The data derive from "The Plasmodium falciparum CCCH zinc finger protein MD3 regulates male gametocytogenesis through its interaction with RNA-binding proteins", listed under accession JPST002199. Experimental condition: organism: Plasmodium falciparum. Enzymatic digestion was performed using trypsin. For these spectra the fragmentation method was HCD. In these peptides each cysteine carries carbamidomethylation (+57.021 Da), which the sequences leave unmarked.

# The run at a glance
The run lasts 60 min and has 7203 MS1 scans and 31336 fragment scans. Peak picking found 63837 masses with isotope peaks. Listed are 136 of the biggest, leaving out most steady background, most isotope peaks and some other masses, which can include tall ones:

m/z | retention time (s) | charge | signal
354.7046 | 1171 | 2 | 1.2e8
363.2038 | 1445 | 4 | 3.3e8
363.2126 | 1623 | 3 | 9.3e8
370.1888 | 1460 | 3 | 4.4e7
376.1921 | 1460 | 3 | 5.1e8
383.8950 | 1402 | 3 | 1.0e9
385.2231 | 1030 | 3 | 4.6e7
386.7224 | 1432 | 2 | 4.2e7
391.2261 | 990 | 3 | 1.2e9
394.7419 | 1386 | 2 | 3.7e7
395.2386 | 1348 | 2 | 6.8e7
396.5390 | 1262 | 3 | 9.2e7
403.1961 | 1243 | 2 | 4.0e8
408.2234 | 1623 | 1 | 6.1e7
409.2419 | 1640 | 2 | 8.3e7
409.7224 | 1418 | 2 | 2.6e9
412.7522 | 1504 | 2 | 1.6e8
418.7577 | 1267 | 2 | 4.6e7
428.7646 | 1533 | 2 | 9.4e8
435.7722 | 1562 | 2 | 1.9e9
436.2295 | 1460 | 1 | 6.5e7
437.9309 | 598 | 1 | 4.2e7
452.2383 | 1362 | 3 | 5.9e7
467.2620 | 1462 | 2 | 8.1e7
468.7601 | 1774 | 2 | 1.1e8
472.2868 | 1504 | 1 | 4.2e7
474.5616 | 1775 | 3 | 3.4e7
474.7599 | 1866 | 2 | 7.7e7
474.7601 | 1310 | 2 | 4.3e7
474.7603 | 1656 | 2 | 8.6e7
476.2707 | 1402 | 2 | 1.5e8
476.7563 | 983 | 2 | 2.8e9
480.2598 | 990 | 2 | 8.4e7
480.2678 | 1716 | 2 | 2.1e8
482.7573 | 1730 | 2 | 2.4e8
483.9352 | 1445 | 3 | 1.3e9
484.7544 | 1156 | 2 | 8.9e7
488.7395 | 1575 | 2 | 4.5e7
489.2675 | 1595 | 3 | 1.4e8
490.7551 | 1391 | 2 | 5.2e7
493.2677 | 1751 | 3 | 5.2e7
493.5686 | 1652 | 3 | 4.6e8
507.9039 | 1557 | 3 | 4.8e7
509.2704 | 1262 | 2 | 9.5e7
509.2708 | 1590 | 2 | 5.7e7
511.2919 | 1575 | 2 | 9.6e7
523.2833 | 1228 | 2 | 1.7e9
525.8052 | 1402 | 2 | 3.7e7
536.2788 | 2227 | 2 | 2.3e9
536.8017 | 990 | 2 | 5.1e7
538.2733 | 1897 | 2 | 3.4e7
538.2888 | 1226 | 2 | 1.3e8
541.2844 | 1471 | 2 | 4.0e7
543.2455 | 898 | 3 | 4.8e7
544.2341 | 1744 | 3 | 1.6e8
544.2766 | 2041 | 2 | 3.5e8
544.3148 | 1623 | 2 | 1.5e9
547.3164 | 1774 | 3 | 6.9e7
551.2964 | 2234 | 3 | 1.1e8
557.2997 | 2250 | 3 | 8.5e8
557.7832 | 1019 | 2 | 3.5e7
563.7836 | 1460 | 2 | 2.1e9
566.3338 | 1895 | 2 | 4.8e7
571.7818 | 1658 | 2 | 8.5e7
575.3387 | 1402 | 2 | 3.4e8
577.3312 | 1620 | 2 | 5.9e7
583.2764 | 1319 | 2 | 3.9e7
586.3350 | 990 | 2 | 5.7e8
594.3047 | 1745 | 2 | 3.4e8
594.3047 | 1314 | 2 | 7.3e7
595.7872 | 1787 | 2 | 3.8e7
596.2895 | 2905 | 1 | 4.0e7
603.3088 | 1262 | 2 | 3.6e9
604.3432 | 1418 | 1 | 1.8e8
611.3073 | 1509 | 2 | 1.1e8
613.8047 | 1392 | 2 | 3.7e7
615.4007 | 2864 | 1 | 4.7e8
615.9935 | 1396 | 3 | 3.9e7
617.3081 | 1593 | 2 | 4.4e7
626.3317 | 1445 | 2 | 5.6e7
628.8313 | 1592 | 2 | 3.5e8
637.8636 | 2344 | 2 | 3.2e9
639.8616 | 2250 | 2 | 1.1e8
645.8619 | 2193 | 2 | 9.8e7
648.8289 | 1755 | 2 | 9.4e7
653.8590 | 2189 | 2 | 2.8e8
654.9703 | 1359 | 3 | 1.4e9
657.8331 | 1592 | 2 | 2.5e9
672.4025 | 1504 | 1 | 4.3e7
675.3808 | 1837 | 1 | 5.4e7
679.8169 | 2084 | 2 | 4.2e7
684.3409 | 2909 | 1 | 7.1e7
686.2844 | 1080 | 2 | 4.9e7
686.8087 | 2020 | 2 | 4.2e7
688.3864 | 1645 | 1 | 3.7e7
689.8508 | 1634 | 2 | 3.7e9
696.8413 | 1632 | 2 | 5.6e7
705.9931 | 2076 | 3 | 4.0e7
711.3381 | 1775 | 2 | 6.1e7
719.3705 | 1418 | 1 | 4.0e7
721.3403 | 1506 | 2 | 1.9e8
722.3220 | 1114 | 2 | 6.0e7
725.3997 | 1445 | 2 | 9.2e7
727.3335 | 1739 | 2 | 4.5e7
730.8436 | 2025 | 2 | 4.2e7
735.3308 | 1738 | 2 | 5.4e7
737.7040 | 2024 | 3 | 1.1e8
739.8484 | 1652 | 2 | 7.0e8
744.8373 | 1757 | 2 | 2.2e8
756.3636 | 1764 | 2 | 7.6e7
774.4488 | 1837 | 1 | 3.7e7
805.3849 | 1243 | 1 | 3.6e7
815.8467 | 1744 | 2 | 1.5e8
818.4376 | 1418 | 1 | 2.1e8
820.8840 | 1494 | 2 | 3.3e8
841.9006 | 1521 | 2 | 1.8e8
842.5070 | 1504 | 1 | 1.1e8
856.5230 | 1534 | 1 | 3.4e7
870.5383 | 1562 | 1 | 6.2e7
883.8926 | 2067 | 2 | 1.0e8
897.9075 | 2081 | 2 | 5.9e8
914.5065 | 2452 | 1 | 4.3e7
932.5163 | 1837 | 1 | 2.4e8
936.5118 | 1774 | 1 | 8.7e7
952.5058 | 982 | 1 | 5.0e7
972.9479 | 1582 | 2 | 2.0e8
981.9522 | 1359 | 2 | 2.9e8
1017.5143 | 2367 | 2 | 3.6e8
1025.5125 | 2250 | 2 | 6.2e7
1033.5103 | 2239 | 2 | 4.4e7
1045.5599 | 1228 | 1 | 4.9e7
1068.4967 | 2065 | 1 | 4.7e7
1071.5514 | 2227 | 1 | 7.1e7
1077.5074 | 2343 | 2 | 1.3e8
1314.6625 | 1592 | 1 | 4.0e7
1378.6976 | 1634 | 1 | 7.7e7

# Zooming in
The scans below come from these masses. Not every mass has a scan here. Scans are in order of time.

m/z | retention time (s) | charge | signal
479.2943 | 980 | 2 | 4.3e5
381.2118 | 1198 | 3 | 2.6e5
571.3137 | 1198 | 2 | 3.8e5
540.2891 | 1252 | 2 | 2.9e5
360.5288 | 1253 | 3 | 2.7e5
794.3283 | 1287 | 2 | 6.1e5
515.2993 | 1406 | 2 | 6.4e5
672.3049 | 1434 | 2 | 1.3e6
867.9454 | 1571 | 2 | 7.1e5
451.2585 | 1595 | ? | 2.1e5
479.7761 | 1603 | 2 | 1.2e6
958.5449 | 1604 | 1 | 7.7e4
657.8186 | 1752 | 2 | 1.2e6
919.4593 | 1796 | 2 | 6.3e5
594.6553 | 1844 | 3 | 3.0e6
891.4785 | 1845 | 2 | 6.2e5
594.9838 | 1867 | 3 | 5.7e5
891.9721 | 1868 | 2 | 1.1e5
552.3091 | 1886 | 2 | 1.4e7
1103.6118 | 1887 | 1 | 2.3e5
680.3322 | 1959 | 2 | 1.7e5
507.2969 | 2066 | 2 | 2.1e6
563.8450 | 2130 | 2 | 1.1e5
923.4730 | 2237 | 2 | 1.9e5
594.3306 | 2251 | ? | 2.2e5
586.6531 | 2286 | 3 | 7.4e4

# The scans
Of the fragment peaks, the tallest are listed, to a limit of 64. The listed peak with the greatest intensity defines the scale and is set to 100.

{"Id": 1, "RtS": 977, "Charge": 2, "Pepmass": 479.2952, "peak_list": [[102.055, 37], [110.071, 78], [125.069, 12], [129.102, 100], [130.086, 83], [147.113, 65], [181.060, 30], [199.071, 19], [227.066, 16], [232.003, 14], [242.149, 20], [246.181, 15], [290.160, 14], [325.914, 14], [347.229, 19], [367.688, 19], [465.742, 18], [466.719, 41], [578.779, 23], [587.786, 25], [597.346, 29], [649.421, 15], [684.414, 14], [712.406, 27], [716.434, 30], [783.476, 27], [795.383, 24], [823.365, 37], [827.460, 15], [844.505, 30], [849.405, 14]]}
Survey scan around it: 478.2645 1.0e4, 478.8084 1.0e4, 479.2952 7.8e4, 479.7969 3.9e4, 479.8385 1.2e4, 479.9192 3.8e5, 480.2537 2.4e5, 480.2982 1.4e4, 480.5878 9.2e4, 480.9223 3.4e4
Ions assigned:
m/z 147.113: y1 +K
m/z 246.181: y2 +V
m/z 347.229: y3 +T
m/z 716.434: y6 +VRN
m/z 844.505: y7 +Q
m/z 242.149: b2 +IQ
m/z 712.406: b6
m/z 129.102: y1-H2O
m/z 130.086: y1-NH3
m/z 684.414: a6
What it could be: {"IQVRNTVK": "very likely, 85%"}

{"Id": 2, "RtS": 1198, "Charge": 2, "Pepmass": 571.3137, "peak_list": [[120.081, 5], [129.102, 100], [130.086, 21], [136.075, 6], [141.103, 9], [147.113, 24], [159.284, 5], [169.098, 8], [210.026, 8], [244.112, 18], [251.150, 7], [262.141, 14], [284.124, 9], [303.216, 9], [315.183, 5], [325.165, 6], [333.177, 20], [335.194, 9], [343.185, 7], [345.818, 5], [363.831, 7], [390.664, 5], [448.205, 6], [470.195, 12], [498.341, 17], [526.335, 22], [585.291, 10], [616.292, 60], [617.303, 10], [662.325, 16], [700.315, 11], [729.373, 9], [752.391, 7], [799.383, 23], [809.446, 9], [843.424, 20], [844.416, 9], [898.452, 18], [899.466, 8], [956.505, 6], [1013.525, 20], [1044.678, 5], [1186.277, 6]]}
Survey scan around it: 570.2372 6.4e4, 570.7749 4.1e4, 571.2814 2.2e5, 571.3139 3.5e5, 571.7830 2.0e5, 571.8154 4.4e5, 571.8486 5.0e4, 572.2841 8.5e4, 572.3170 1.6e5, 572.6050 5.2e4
Ions assigned:
m/z 147.113: y1 +K
m/z 262.141: y2 +D
m/z 333.177: y3 +A
m/z 448.205: y4 +D
m/z 616.292: y6 +PA
m/z 729.373: y7 +I
m/z 843.424: y9 +GG
m/z 956.505: y10 +I
m/z 1013.525: y11 +G
m/z 526.335: b6
m/z 809.446: b9 +PAD
m/z 129.102: y1-H2O
m/z 130.086: y1-NH3
m/z 169.098: b2-NH3
m/z 498.341: a6
m/z 284.124: int(PAD)
What it could be: {"KGIGGIPADADK": "near certain, 99%"}

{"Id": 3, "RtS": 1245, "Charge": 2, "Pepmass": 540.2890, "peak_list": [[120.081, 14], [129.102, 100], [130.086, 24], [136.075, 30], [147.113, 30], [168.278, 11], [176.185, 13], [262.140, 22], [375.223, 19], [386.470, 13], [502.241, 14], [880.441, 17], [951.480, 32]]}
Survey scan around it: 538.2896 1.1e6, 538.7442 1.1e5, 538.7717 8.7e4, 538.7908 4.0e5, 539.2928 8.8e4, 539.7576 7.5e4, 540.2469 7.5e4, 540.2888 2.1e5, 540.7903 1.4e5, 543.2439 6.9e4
Ions assigned:
m/z 147.113: y1 +K
m/z 262.140: y2 +D
m/z 375.223: y3 +L
m/z 880.441: y7
m/z 951.480: y8 +A
m/z 129.102: y1-H2O
m/z 130.086: y1-NH3
m/z 136.075: immonium Y
What it could be: {"KADINYLDK": "near certain, 99%"}

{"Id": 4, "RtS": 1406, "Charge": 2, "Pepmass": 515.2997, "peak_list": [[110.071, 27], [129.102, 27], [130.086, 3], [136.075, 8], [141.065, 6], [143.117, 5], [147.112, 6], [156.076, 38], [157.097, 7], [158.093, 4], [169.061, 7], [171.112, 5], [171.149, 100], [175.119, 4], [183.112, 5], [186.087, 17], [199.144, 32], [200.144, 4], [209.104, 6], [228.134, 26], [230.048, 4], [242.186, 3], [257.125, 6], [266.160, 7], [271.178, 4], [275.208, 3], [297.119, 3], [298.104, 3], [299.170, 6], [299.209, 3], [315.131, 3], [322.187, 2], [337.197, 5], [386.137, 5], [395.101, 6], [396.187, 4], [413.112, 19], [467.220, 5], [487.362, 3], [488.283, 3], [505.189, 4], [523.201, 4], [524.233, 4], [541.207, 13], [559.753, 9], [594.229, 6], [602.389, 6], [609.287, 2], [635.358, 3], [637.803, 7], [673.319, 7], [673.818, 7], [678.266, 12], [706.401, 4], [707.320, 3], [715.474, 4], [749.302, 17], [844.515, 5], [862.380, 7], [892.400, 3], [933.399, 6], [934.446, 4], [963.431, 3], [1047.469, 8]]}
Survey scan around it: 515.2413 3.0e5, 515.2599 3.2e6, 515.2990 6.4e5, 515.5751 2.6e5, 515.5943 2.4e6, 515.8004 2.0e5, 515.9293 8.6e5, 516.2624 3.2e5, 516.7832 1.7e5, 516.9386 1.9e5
Ions assigned:
m/z 147.112: y1 +K
m/z 275.208: y2 +K
m/z 487.362: y4 +VL
m/z 602.389: y5 +D
m/z 715.474: y6 +L
m/z 844.515: y7 +E
m/z 186.087: b2 +AN
m/z 315.131: b3 +E
m/z 129.102: y1-H2O
m/z 130.086: y1-NH3
m/z 169.061: b2-NH3
m/z 297.119: b3-H2O
m/z 298.104: b3-NH3
m/z 158.093: a2
What it could be: {"ANELDVLKK": "very likely, 90%"}

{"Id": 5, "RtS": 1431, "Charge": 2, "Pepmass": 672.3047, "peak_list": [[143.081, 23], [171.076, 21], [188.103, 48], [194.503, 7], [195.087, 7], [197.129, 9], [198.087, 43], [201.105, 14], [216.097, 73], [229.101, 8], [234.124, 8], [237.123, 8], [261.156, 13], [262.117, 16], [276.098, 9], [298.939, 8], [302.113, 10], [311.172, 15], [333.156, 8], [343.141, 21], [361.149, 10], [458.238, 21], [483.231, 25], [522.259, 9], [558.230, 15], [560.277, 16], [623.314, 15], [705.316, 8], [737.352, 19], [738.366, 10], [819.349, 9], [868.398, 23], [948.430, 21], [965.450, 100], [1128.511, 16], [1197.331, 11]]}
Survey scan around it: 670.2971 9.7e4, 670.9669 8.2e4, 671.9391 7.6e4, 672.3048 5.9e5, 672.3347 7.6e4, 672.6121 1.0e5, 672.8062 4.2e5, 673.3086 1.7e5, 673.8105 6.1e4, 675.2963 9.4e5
Ions assigned:
m/z 261.156: y2 +NK
m/z 623.314: y5 +TNF
m/z 737.352: y6 +N
m/z 868.398: y7 +M
m/z 965.450: y8 +P
m/z 483.231: y8^2
m/z 1128.511: y9 +Y
m/z 216.097: b2 +NT
m/z 948.430: y8-NH3
m/z 198.087: b2-H2O
m/z 361.149: b3-H2O
m/z 188.103: a2
m/z 201.105: int(PM-CO)
m/z 229.101: int(PM)
m/z 234.124: int(NF-CO)
m/z 262.117: int(NF)
m/z 343.141: int(PMN)
m/z 558.230: int(PMNTN)
What it could be: {"NTYPMNTNFNK": "near certain, 99%"}

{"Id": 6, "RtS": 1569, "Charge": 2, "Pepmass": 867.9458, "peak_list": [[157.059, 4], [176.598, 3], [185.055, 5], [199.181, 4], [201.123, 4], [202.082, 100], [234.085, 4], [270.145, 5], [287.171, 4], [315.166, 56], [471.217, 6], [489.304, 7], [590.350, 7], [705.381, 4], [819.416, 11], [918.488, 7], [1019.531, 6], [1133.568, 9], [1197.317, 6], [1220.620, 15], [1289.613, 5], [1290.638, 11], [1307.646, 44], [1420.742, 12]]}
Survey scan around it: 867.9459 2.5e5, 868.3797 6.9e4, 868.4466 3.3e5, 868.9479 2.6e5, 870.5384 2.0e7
Ions assigned:
m/z 489.304: y4
m/z 590.350: y5 +T
m/z 705.381: y6 +D
m/z 819.416: y7 +N
m/z 918.488: y8 +V
m/z 1019.531: y9 +T
m/z 1133.568: y10 +N
m/z 1220.620: y11 +S
m/z 1307.646: y12 +S
m/z 1420.742: y13 +I
m/z 202.082: b2 +SN
m/z 315.166: b3 +I
m/z 1289.613: y12-H2O
m/z 1290.638: y12-NH3
m/z 185.055: b2-NH3
m/z 287.171: a3
m/z 201.123: int(IS)
What it could be: {"SNIISSNTVNDTTQIK": "near certain, 99%"}

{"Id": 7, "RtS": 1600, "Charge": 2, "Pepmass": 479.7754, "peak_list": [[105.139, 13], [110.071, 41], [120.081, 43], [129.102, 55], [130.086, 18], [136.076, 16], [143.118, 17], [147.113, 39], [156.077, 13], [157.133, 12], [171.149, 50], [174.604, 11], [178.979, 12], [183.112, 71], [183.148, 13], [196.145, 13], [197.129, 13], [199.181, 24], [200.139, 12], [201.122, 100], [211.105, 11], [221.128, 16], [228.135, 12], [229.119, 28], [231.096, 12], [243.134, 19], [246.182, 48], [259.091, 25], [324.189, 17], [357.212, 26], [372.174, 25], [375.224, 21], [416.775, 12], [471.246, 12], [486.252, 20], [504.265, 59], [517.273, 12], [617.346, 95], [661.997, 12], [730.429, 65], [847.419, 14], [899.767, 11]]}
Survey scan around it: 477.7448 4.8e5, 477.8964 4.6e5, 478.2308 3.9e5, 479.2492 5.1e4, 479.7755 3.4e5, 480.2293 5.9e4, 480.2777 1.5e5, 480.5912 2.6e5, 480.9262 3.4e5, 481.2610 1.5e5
Ions assigned:
m/z 147.113: y1 +K
m/z 246.182: y2 +V
m/z 375.224: y3 +E
m/z 504.265: y4 +E
m/z 617.346: y5 +I
m/z 730.429: y6 +I
m/z 229.119: b2 +EV
m/z 129.102: y1-H2O
m/z 130.086: y1-NH3
m/z 357.212: y3-H2O
m/z 486.252: y4-H2O
m/z 211.105: b2-H2O
m/z 324.189: b3-H2O
m/z 201.122: a2
m/z 231.096: int(EE-CO)
m/z 243.134: int(IE)
m/z 259.091: int(EE)
m/z 372.174: int(IEE)
m/z 471.246: int(IEEV)
What it could be: {"EVIIEEVK": "near certain, 99%"}

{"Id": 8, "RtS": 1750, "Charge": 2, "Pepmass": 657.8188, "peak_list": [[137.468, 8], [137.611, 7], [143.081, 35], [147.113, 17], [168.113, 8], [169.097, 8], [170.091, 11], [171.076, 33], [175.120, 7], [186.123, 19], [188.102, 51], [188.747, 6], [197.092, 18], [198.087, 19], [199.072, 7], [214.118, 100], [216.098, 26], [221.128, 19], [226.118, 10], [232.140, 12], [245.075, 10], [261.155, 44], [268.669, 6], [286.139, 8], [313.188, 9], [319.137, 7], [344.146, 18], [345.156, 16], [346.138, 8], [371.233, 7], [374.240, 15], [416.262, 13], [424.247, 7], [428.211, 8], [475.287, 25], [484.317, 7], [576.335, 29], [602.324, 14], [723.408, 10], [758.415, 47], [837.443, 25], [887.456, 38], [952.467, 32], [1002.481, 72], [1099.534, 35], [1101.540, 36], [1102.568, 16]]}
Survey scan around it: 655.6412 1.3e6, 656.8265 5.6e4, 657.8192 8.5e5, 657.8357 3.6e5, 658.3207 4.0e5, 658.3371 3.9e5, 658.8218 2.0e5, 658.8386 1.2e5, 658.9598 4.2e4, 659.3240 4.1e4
Ions assigned:
m/z 147.113: y1 +K
m/z 261.155: y2 +N
m/z 374.240: y3 +I
m/z 475.287: y4 +T
m/z 576.335: y5 +T
m/z 723.408: y6 +F
m/z 837.443: y7 +N
m/z 952.467: y8 +D
m/z 1099.534: y9 +F
m/z 216.098: b2 +NT
m/z 198.087: b2-H2O
m/z 199.072: b2-NH3
m/z 345.156: b3-H2O
m/z 346.138: b3-NH3
m/z 188.102: a2
What it could be: {"NTFDNFTTINK": "near certain, 99%"}
Probably mixed in: VNVDEVGGEALGR (2+), giving y1 175.120, b2 214.118, y2 232.140, b3 313.188, y4 416.262, b4 428.211, y6 602.324, y8 758.415, y9 887.456, y10 1002.481

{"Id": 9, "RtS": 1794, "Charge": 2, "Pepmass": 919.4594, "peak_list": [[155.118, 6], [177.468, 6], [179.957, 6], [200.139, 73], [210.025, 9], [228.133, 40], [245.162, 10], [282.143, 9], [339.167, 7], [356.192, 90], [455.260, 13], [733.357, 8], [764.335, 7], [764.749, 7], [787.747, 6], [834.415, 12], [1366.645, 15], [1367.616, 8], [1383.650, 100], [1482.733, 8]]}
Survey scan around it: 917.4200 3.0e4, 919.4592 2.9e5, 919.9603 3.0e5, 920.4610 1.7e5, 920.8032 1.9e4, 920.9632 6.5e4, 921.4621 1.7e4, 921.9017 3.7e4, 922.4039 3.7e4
Ions assigned:
m/z 733.357: y6
m/z 834.415: y7 +T
m/z 1383.650: y12
m/z 1482.733: y13 +V
m/z 228.133: b2 +NI
m/z 356.192: b3 +Q
m/z 455.260: b4 +V
m/z 1366.645: y12-NH3
m/z 339.167: b3-NH3
m/z 200.139: a2
What it could be: {"NIQVPTTSYTMNNNIK": "very likely, 90%"}

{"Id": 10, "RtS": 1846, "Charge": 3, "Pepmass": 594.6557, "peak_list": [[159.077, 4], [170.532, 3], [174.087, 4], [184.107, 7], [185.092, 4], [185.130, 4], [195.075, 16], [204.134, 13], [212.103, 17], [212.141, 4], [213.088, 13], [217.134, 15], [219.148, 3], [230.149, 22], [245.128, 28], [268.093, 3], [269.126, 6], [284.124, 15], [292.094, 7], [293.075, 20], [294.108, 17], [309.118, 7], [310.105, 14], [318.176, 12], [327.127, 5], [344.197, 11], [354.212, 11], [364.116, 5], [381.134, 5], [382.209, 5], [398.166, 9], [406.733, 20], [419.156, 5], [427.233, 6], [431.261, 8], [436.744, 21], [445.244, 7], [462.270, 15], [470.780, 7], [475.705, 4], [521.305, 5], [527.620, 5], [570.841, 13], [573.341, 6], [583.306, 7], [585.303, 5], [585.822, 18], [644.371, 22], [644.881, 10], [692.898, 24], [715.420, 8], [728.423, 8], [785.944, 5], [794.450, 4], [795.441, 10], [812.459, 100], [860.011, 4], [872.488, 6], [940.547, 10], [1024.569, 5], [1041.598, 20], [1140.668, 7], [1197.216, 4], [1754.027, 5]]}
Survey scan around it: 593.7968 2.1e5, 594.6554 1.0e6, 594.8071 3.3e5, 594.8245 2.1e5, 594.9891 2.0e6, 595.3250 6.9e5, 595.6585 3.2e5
Ions assigned:
m/z 204.134: y2 +GK
m/z 318.176: y3 +N
m/z 431.261: y4 +L
m/z 812.459: y8
m/z 406.733: y8^2
m/z 940.547: y9 +K
m/z 470.780: y9^2
m/z 1041.598: y10 +T
m/z 521.305: y10^2
m/z 1140.668: y11 +V
m/z 570.841: y11^2
m/z 644.371: y12^2 +F
m/z 692.898: y13^2 +P
m/z 728.423: y14^2 +A
m/z 212.103: b2 +NP
m/z 327.127: b3 +D
m/z 398.166: b4 +A
m/z 795.441: y8-NH3
m/z 462.270: y9-NH3^2
m/z 1024.569: y10-NH3
m/z 195.075: b2-NH3
m/z 309.118: b3-H2O
m/z 310.105: b3-NH3
m/z 381.134: b4-NH3
m/z 184.107: a2
m/z 185.092: int(PD-CO)
m/z 212.141: int(TK-H2O)
m/z 213.088: int(PD)
m/z 217.134: int(PF-CO)
m/z 230.149: int(TK)
m/z 245.128: int(PF)
m/z 269.126: int(PGN)
m/z 284.124: int(PDA)
m/z 344.197: int(PFV)
m/z 382.209: int(PGNI)
m/z 445.244: int(PFVT)
m/z 573.341: int(PFVTK)
What it could be: {"NPDAPFVTKPGNILNGK": "near certain, 99%"}

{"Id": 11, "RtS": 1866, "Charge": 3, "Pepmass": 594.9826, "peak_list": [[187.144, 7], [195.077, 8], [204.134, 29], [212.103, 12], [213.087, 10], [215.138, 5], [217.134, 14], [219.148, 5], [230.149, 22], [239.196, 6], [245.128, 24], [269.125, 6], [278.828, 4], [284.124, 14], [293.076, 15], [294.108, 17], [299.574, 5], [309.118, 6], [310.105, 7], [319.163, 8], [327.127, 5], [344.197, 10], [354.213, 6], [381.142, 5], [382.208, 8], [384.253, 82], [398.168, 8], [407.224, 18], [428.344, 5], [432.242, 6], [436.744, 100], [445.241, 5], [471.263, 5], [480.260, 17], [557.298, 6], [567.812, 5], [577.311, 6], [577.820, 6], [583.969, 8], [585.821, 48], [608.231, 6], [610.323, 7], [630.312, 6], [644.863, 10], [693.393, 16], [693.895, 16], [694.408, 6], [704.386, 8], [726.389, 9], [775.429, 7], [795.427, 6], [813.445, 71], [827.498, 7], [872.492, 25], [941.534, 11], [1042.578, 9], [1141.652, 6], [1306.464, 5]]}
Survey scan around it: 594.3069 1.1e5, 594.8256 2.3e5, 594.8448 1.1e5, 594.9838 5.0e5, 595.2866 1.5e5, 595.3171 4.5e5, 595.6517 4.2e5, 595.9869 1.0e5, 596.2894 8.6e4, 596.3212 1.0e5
Against scan 10, this peptide measures about 0.98 Da heavier. The peaks in common include that scan's b2, b3, b4 and y2. Shifted by that mass, divided by the ion's charge: that scan's y3 to 319.163, y4 to 432.242, y8 to 813.445, y8^2 to 407.224, y9 to 941.534.
Ions assigned:
m/z 204.134: y2 +GK
m/z 319.163: y3 +N[Deamidated]
m/z 432.242: y4 +L
m/z 813.445: y8
m/z 407.224: y8^2
m/z 941.534: y9 +K
m/z 1042.578: y10 +T
m/z 1141.652: y11 +V
m/z 644.863: y12^2 +F
m/z 693.393: y13^2 +P
m/z 212.103: b2 +NP
m/z 327.127: b3 +D
m/z 398.168: b4 +A
m/z 195.077: b2-NH3
m/z 309.118: b3-H2O
m/z 310.105: b3-NH3
m/z 381.142: b4-NH3
m/z 269.125: int(PGN)
m/z 284.124: int(PDA)
m/z 344.197: int(PFV)
m/z 382.208: int(PGNI)
m/z 445.241: int(PFVT)
m/z 693.895: y13^2 M+1
What it could be: {"NPDAPFVTKPGNILN[Deamidated]GK": "near certain, 98%"}

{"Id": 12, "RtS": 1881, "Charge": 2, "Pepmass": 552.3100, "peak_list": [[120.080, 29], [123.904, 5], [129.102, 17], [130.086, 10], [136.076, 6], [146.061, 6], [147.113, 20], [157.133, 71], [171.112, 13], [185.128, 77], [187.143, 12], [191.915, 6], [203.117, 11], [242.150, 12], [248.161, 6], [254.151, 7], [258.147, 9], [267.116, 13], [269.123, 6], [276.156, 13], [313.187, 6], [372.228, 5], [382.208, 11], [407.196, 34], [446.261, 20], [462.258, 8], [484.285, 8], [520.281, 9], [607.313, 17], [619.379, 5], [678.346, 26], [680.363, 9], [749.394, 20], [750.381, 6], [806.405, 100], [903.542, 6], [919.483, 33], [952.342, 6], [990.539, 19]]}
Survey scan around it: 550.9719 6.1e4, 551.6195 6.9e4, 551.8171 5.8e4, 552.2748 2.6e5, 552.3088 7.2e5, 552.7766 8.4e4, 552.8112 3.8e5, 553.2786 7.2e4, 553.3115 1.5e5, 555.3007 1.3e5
Ions assigned:
m/z 147.113: y1 +K
m/z 276.156: y2 +E
m/z 407.196: y3 +M
m/z 520.281: y4 +I
m/z 607.313: y5 +S
m/z 678.346: y6 +A
m/z 749.394: y7 +A
m/z 806.405: y8 +G
m/z 919.483: y9 +I
m/z 990.539: y10 +A
m/z 185.128: b2 +IA
m/z 129.102: y1-H2O
m/z 130.086: y1-NH3
m/z 258.147: y2-H2O
m/z 157.133: a2
m/z 171.112: int(IG)
m/z 242.150: int(AIG)
m/z 313.187: int(AIGA)
What it could be: {"IAIGAASIMEK": "near certain, 99%"}

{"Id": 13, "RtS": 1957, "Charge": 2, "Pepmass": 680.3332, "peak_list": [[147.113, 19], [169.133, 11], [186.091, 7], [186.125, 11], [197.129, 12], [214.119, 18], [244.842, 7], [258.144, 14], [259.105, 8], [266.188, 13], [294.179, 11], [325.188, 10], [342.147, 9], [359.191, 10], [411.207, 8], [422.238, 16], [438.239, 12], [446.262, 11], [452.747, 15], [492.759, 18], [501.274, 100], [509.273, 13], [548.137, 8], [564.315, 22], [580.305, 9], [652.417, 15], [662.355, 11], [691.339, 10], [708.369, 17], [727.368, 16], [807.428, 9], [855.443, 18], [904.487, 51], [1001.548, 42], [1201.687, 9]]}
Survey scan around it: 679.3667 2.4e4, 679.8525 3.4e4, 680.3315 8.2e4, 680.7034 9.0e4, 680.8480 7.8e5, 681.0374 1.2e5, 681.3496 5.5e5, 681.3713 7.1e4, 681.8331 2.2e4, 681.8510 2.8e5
Ions assigned: no ion series assigned
What it could be: no reliable match

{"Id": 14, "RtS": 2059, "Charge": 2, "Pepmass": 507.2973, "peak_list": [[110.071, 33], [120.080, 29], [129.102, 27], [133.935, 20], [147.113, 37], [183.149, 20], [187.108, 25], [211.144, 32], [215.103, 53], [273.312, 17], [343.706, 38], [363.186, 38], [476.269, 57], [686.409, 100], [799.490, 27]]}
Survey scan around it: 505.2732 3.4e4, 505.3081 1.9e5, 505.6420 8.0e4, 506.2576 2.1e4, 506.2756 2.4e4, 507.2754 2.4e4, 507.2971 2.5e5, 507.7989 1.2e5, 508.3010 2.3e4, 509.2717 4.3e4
Ions assigned:
m/z 147.113: y1 +K
m/z 363.186: y3 +SE
m/z 476.269: y4 +I
m/z 686.409: y6 +PI
m/z 343.706: y6^2
m/z 799.490: y7 +L
m/z 215.103: b2 +VD
m/z 129.102: y1-H2O
m/z 187.108: a2
m/z 183.149: int(LP-CO)
m/z 211.144: int(LP)
What it could be: {"VDLPIISEK": "near certain, 99%"}

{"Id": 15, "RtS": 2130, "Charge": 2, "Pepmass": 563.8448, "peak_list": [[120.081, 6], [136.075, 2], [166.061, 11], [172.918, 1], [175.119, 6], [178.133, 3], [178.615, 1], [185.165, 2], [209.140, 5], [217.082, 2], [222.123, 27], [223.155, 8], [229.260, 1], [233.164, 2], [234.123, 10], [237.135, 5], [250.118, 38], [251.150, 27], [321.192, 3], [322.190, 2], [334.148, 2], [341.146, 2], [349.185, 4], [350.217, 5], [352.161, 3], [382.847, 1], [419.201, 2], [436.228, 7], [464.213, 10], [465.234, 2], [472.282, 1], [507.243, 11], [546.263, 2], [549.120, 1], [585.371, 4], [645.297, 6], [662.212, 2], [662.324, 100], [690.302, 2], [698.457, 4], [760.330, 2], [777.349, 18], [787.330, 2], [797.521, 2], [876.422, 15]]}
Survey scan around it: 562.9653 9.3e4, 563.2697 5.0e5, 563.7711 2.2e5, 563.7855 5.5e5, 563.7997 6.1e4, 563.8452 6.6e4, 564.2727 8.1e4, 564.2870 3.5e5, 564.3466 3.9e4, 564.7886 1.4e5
Ions assigned:
m/z 175.119: y1 +R
m/z 472.282: y4 +VPT
m/z 585.371: y5 +I
m/z 698.457: y6 +I
m/z 797.521: y7 +V
m/z 217.082: b2 +ES
What it could be: {"ESIVIIVPTR": "likely, 80%"}
Probably mixed in: LHVDPENFR (2+), giving b2 251.150, y2 322.190, b3 350.217, y3 436.228, y5 662.324, y6 777.349, y7 876.422

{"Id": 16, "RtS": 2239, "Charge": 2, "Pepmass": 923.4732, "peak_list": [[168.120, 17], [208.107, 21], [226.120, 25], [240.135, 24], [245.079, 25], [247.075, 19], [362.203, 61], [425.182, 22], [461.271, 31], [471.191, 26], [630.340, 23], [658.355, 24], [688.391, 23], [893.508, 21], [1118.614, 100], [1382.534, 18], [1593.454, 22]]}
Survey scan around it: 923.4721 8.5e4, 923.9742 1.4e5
Ions assigned:
m/z 362.203: y3 +SQK
m/z 461.271: y4 +V
m/z 893.508: y8
m/z 1118.614: y10 +PQ
m/z 471.191: b4
m/z 226.120: int(PQ)
m/z 245.079: int(DE)
m/z 247.075: int(MD)
m/z 658.355: int(PQFTAL)
What it could be: {"[Gln->pyro-Glu]-QLMDEKPQFTALVSQK": "very likely, 90%"}

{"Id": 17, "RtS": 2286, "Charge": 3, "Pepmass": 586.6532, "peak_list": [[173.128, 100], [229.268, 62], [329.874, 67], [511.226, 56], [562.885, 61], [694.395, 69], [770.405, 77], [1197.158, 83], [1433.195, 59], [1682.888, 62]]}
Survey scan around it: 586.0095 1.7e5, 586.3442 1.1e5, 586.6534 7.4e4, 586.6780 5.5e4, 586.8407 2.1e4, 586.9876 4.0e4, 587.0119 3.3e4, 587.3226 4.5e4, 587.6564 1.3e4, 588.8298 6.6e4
Ions assigned: no ion series assigned
What it could be: not identified

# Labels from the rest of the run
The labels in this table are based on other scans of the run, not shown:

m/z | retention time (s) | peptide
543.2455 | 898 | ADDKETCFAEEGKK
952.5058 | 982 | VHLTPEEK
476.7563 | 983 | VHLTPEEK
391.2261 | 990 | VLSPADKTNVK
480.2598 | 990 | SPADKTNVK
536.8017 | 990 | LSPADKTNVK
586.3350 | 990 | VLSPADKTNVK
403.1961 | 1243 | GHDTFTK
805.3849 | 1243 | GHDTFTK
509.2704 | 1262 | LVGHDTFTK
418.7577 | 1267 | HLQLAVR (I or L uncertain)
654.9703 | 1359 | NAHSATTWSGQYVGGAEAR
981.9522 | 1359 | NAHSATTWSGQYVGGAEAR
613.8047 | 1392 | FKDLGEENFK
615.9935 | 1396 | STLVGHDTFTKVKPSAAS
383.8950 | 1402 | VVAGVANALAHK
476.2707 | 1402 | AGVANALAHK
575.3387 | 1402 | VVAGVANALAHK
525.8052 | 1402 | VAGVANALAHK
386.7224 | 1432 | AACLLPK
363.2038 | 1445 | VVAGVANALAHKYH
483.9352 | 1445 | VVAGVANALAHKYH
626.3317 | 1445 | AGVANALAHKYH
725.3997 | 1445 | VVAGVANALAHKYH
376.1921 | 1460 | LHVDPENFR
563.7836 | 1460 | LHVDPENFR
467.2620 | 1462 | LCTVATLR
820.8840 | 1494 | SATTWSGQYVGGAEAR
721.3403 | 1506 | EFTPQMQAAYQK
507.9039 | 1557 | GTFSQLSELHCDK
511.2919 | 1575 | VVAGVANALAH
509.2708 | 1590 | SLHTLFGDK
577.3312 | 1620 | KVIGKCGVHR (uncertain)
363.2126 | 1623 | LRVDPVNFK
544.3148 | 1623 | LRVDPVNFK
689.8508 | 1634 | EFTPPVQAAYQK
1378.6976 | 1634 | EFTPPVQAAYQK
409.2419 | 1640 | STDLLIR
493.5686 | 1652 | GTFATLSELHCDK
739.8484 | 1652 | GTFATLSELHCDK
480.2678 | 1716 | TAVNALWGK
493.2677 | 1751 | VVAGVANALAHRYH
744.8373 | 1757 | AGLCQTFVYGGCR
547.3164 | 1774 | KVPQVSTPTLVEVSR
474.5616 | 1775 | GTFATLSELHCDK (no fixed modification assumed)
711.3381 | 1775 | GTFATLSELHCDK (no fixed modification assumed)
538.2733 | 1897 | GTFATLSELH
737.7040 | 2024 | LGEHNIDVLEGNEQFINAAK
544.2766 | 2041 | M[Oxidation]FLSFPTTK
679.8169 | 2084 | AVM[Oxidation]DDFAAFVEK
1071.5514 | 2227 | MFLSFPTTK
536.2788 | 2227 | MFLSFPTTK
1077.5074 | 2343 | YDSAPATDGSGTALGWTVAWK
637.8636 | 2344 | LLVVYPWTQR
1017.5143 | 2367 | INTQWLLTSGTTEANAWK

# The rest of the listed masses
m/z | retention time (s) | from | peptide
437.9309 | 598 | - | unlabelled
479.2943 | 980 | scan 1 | IQVRNTVK
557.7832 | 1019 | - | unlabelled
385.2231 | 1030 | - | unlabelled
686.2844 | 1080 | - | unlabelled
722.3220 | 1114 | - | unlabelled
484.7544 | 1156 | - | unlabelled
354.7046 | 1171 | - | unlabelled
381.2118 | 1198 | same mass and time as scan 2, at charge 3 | KGIGGIPADADK
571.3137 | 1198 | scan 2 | KGIGGIPADADK
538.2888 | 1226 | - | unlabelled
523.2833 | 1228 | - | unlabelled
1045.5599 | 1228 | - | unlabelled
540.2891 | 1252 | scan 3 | KADINYLDK
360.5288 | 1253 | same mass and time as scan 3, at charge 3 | KADINYLDK
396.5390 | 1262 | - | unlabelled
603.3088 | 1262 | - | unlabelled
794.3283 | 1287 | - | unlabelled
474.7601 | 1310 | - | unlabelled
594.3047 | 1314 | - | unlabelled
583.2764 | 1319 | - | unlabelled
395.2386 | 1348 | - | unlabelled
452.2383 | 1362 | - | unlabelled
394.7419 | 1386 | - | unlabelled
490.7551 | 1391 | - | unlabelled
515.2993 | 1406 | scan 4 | ANELDVLKK
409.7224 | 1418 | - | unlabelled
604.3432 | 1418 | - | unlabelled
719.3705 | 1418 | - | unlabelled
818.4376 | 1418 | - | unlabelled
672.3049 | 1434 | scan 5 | NTYPMNTNFNK
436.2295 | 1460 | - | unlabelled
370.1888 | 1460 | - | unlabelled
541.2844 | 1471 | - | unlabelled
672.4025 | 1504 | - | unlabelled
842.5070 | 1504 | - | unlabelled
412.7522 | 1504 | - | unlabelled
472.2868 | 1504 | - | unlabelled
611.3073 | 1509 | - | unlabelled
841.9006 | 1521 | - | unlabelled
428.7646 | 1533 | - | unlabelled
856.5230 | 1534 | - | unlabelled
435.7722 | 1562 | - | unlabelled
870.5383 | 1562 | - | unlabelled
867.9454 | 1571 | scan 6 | SNIISSNTVNDTTQIK
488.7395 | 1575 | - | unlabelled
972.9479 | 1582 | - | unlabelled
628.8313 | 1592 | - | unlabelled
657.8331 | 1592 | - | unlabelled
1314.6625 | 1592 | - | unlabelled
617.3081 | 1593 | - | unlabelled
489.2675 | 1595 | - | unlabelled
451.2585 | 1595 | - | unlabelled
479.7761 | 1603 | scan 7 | EVIIEEVK
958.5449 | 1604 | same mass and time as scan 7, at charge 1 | EVIIEEVK
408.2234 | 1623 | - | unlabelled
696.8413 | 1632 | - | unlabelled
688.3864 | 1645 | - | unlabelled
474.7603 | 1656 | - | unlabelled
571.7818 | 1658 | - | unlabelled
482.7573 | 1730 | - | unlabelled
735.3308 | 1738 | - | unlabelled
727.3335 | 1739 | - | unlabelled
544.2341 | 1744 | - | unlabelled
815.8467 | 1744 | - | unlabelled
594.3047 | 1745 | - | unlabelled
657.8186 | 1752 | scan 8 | NTFDNFTTINK
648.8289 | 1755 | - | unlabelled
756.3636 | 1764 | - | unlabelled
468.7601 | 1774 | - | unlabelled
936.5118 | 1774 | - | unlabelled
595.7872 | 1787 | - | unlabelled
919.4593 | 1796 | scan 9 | NIQVPTTSYTMNNNIK
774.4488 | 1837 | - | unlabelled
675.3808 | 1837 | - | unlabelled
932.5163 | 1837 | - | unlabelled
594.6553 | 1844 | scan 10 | NPDAPFVTKPGNILNGK
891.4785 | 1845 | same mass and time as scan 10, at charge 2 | NPDAPFVTKPGNILNGK
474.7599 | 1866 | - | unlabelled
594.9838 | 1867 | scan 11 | NPDAPFVTKPGNILN[Deamidated]GK
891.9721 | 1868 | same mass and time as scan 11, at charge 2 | NPDAPFVTKPGNILN[Deamidated]GK
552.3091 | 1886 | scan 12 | IAIGAASIMEK
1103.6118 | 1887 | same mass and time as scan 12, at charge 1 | IAIGAASIMEK
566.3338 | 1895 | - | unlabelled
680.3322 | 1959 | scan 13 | unlabelled
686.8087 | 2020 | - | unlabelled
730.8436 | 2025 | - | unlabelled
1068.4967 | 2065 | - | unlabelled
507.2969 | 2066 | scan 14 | VDLPIISEK
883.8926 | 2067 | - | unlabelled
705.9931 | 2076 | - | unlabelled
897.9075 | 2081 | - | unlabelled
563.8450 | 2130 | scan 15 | ESIVIIVPTR (uncertain)
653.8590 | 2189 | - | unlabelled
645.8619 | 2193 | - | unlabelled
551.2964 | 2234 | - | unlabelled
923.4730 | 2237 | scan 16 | [Gln->pyro-Glu]-QLMDEKPQFTALVSQK
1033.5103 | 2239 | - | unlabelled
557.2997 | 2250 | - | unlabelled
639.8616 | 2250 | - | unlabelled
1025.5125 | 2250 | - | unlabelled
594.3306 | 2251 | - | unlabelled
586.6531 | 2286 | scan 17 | unlabelled
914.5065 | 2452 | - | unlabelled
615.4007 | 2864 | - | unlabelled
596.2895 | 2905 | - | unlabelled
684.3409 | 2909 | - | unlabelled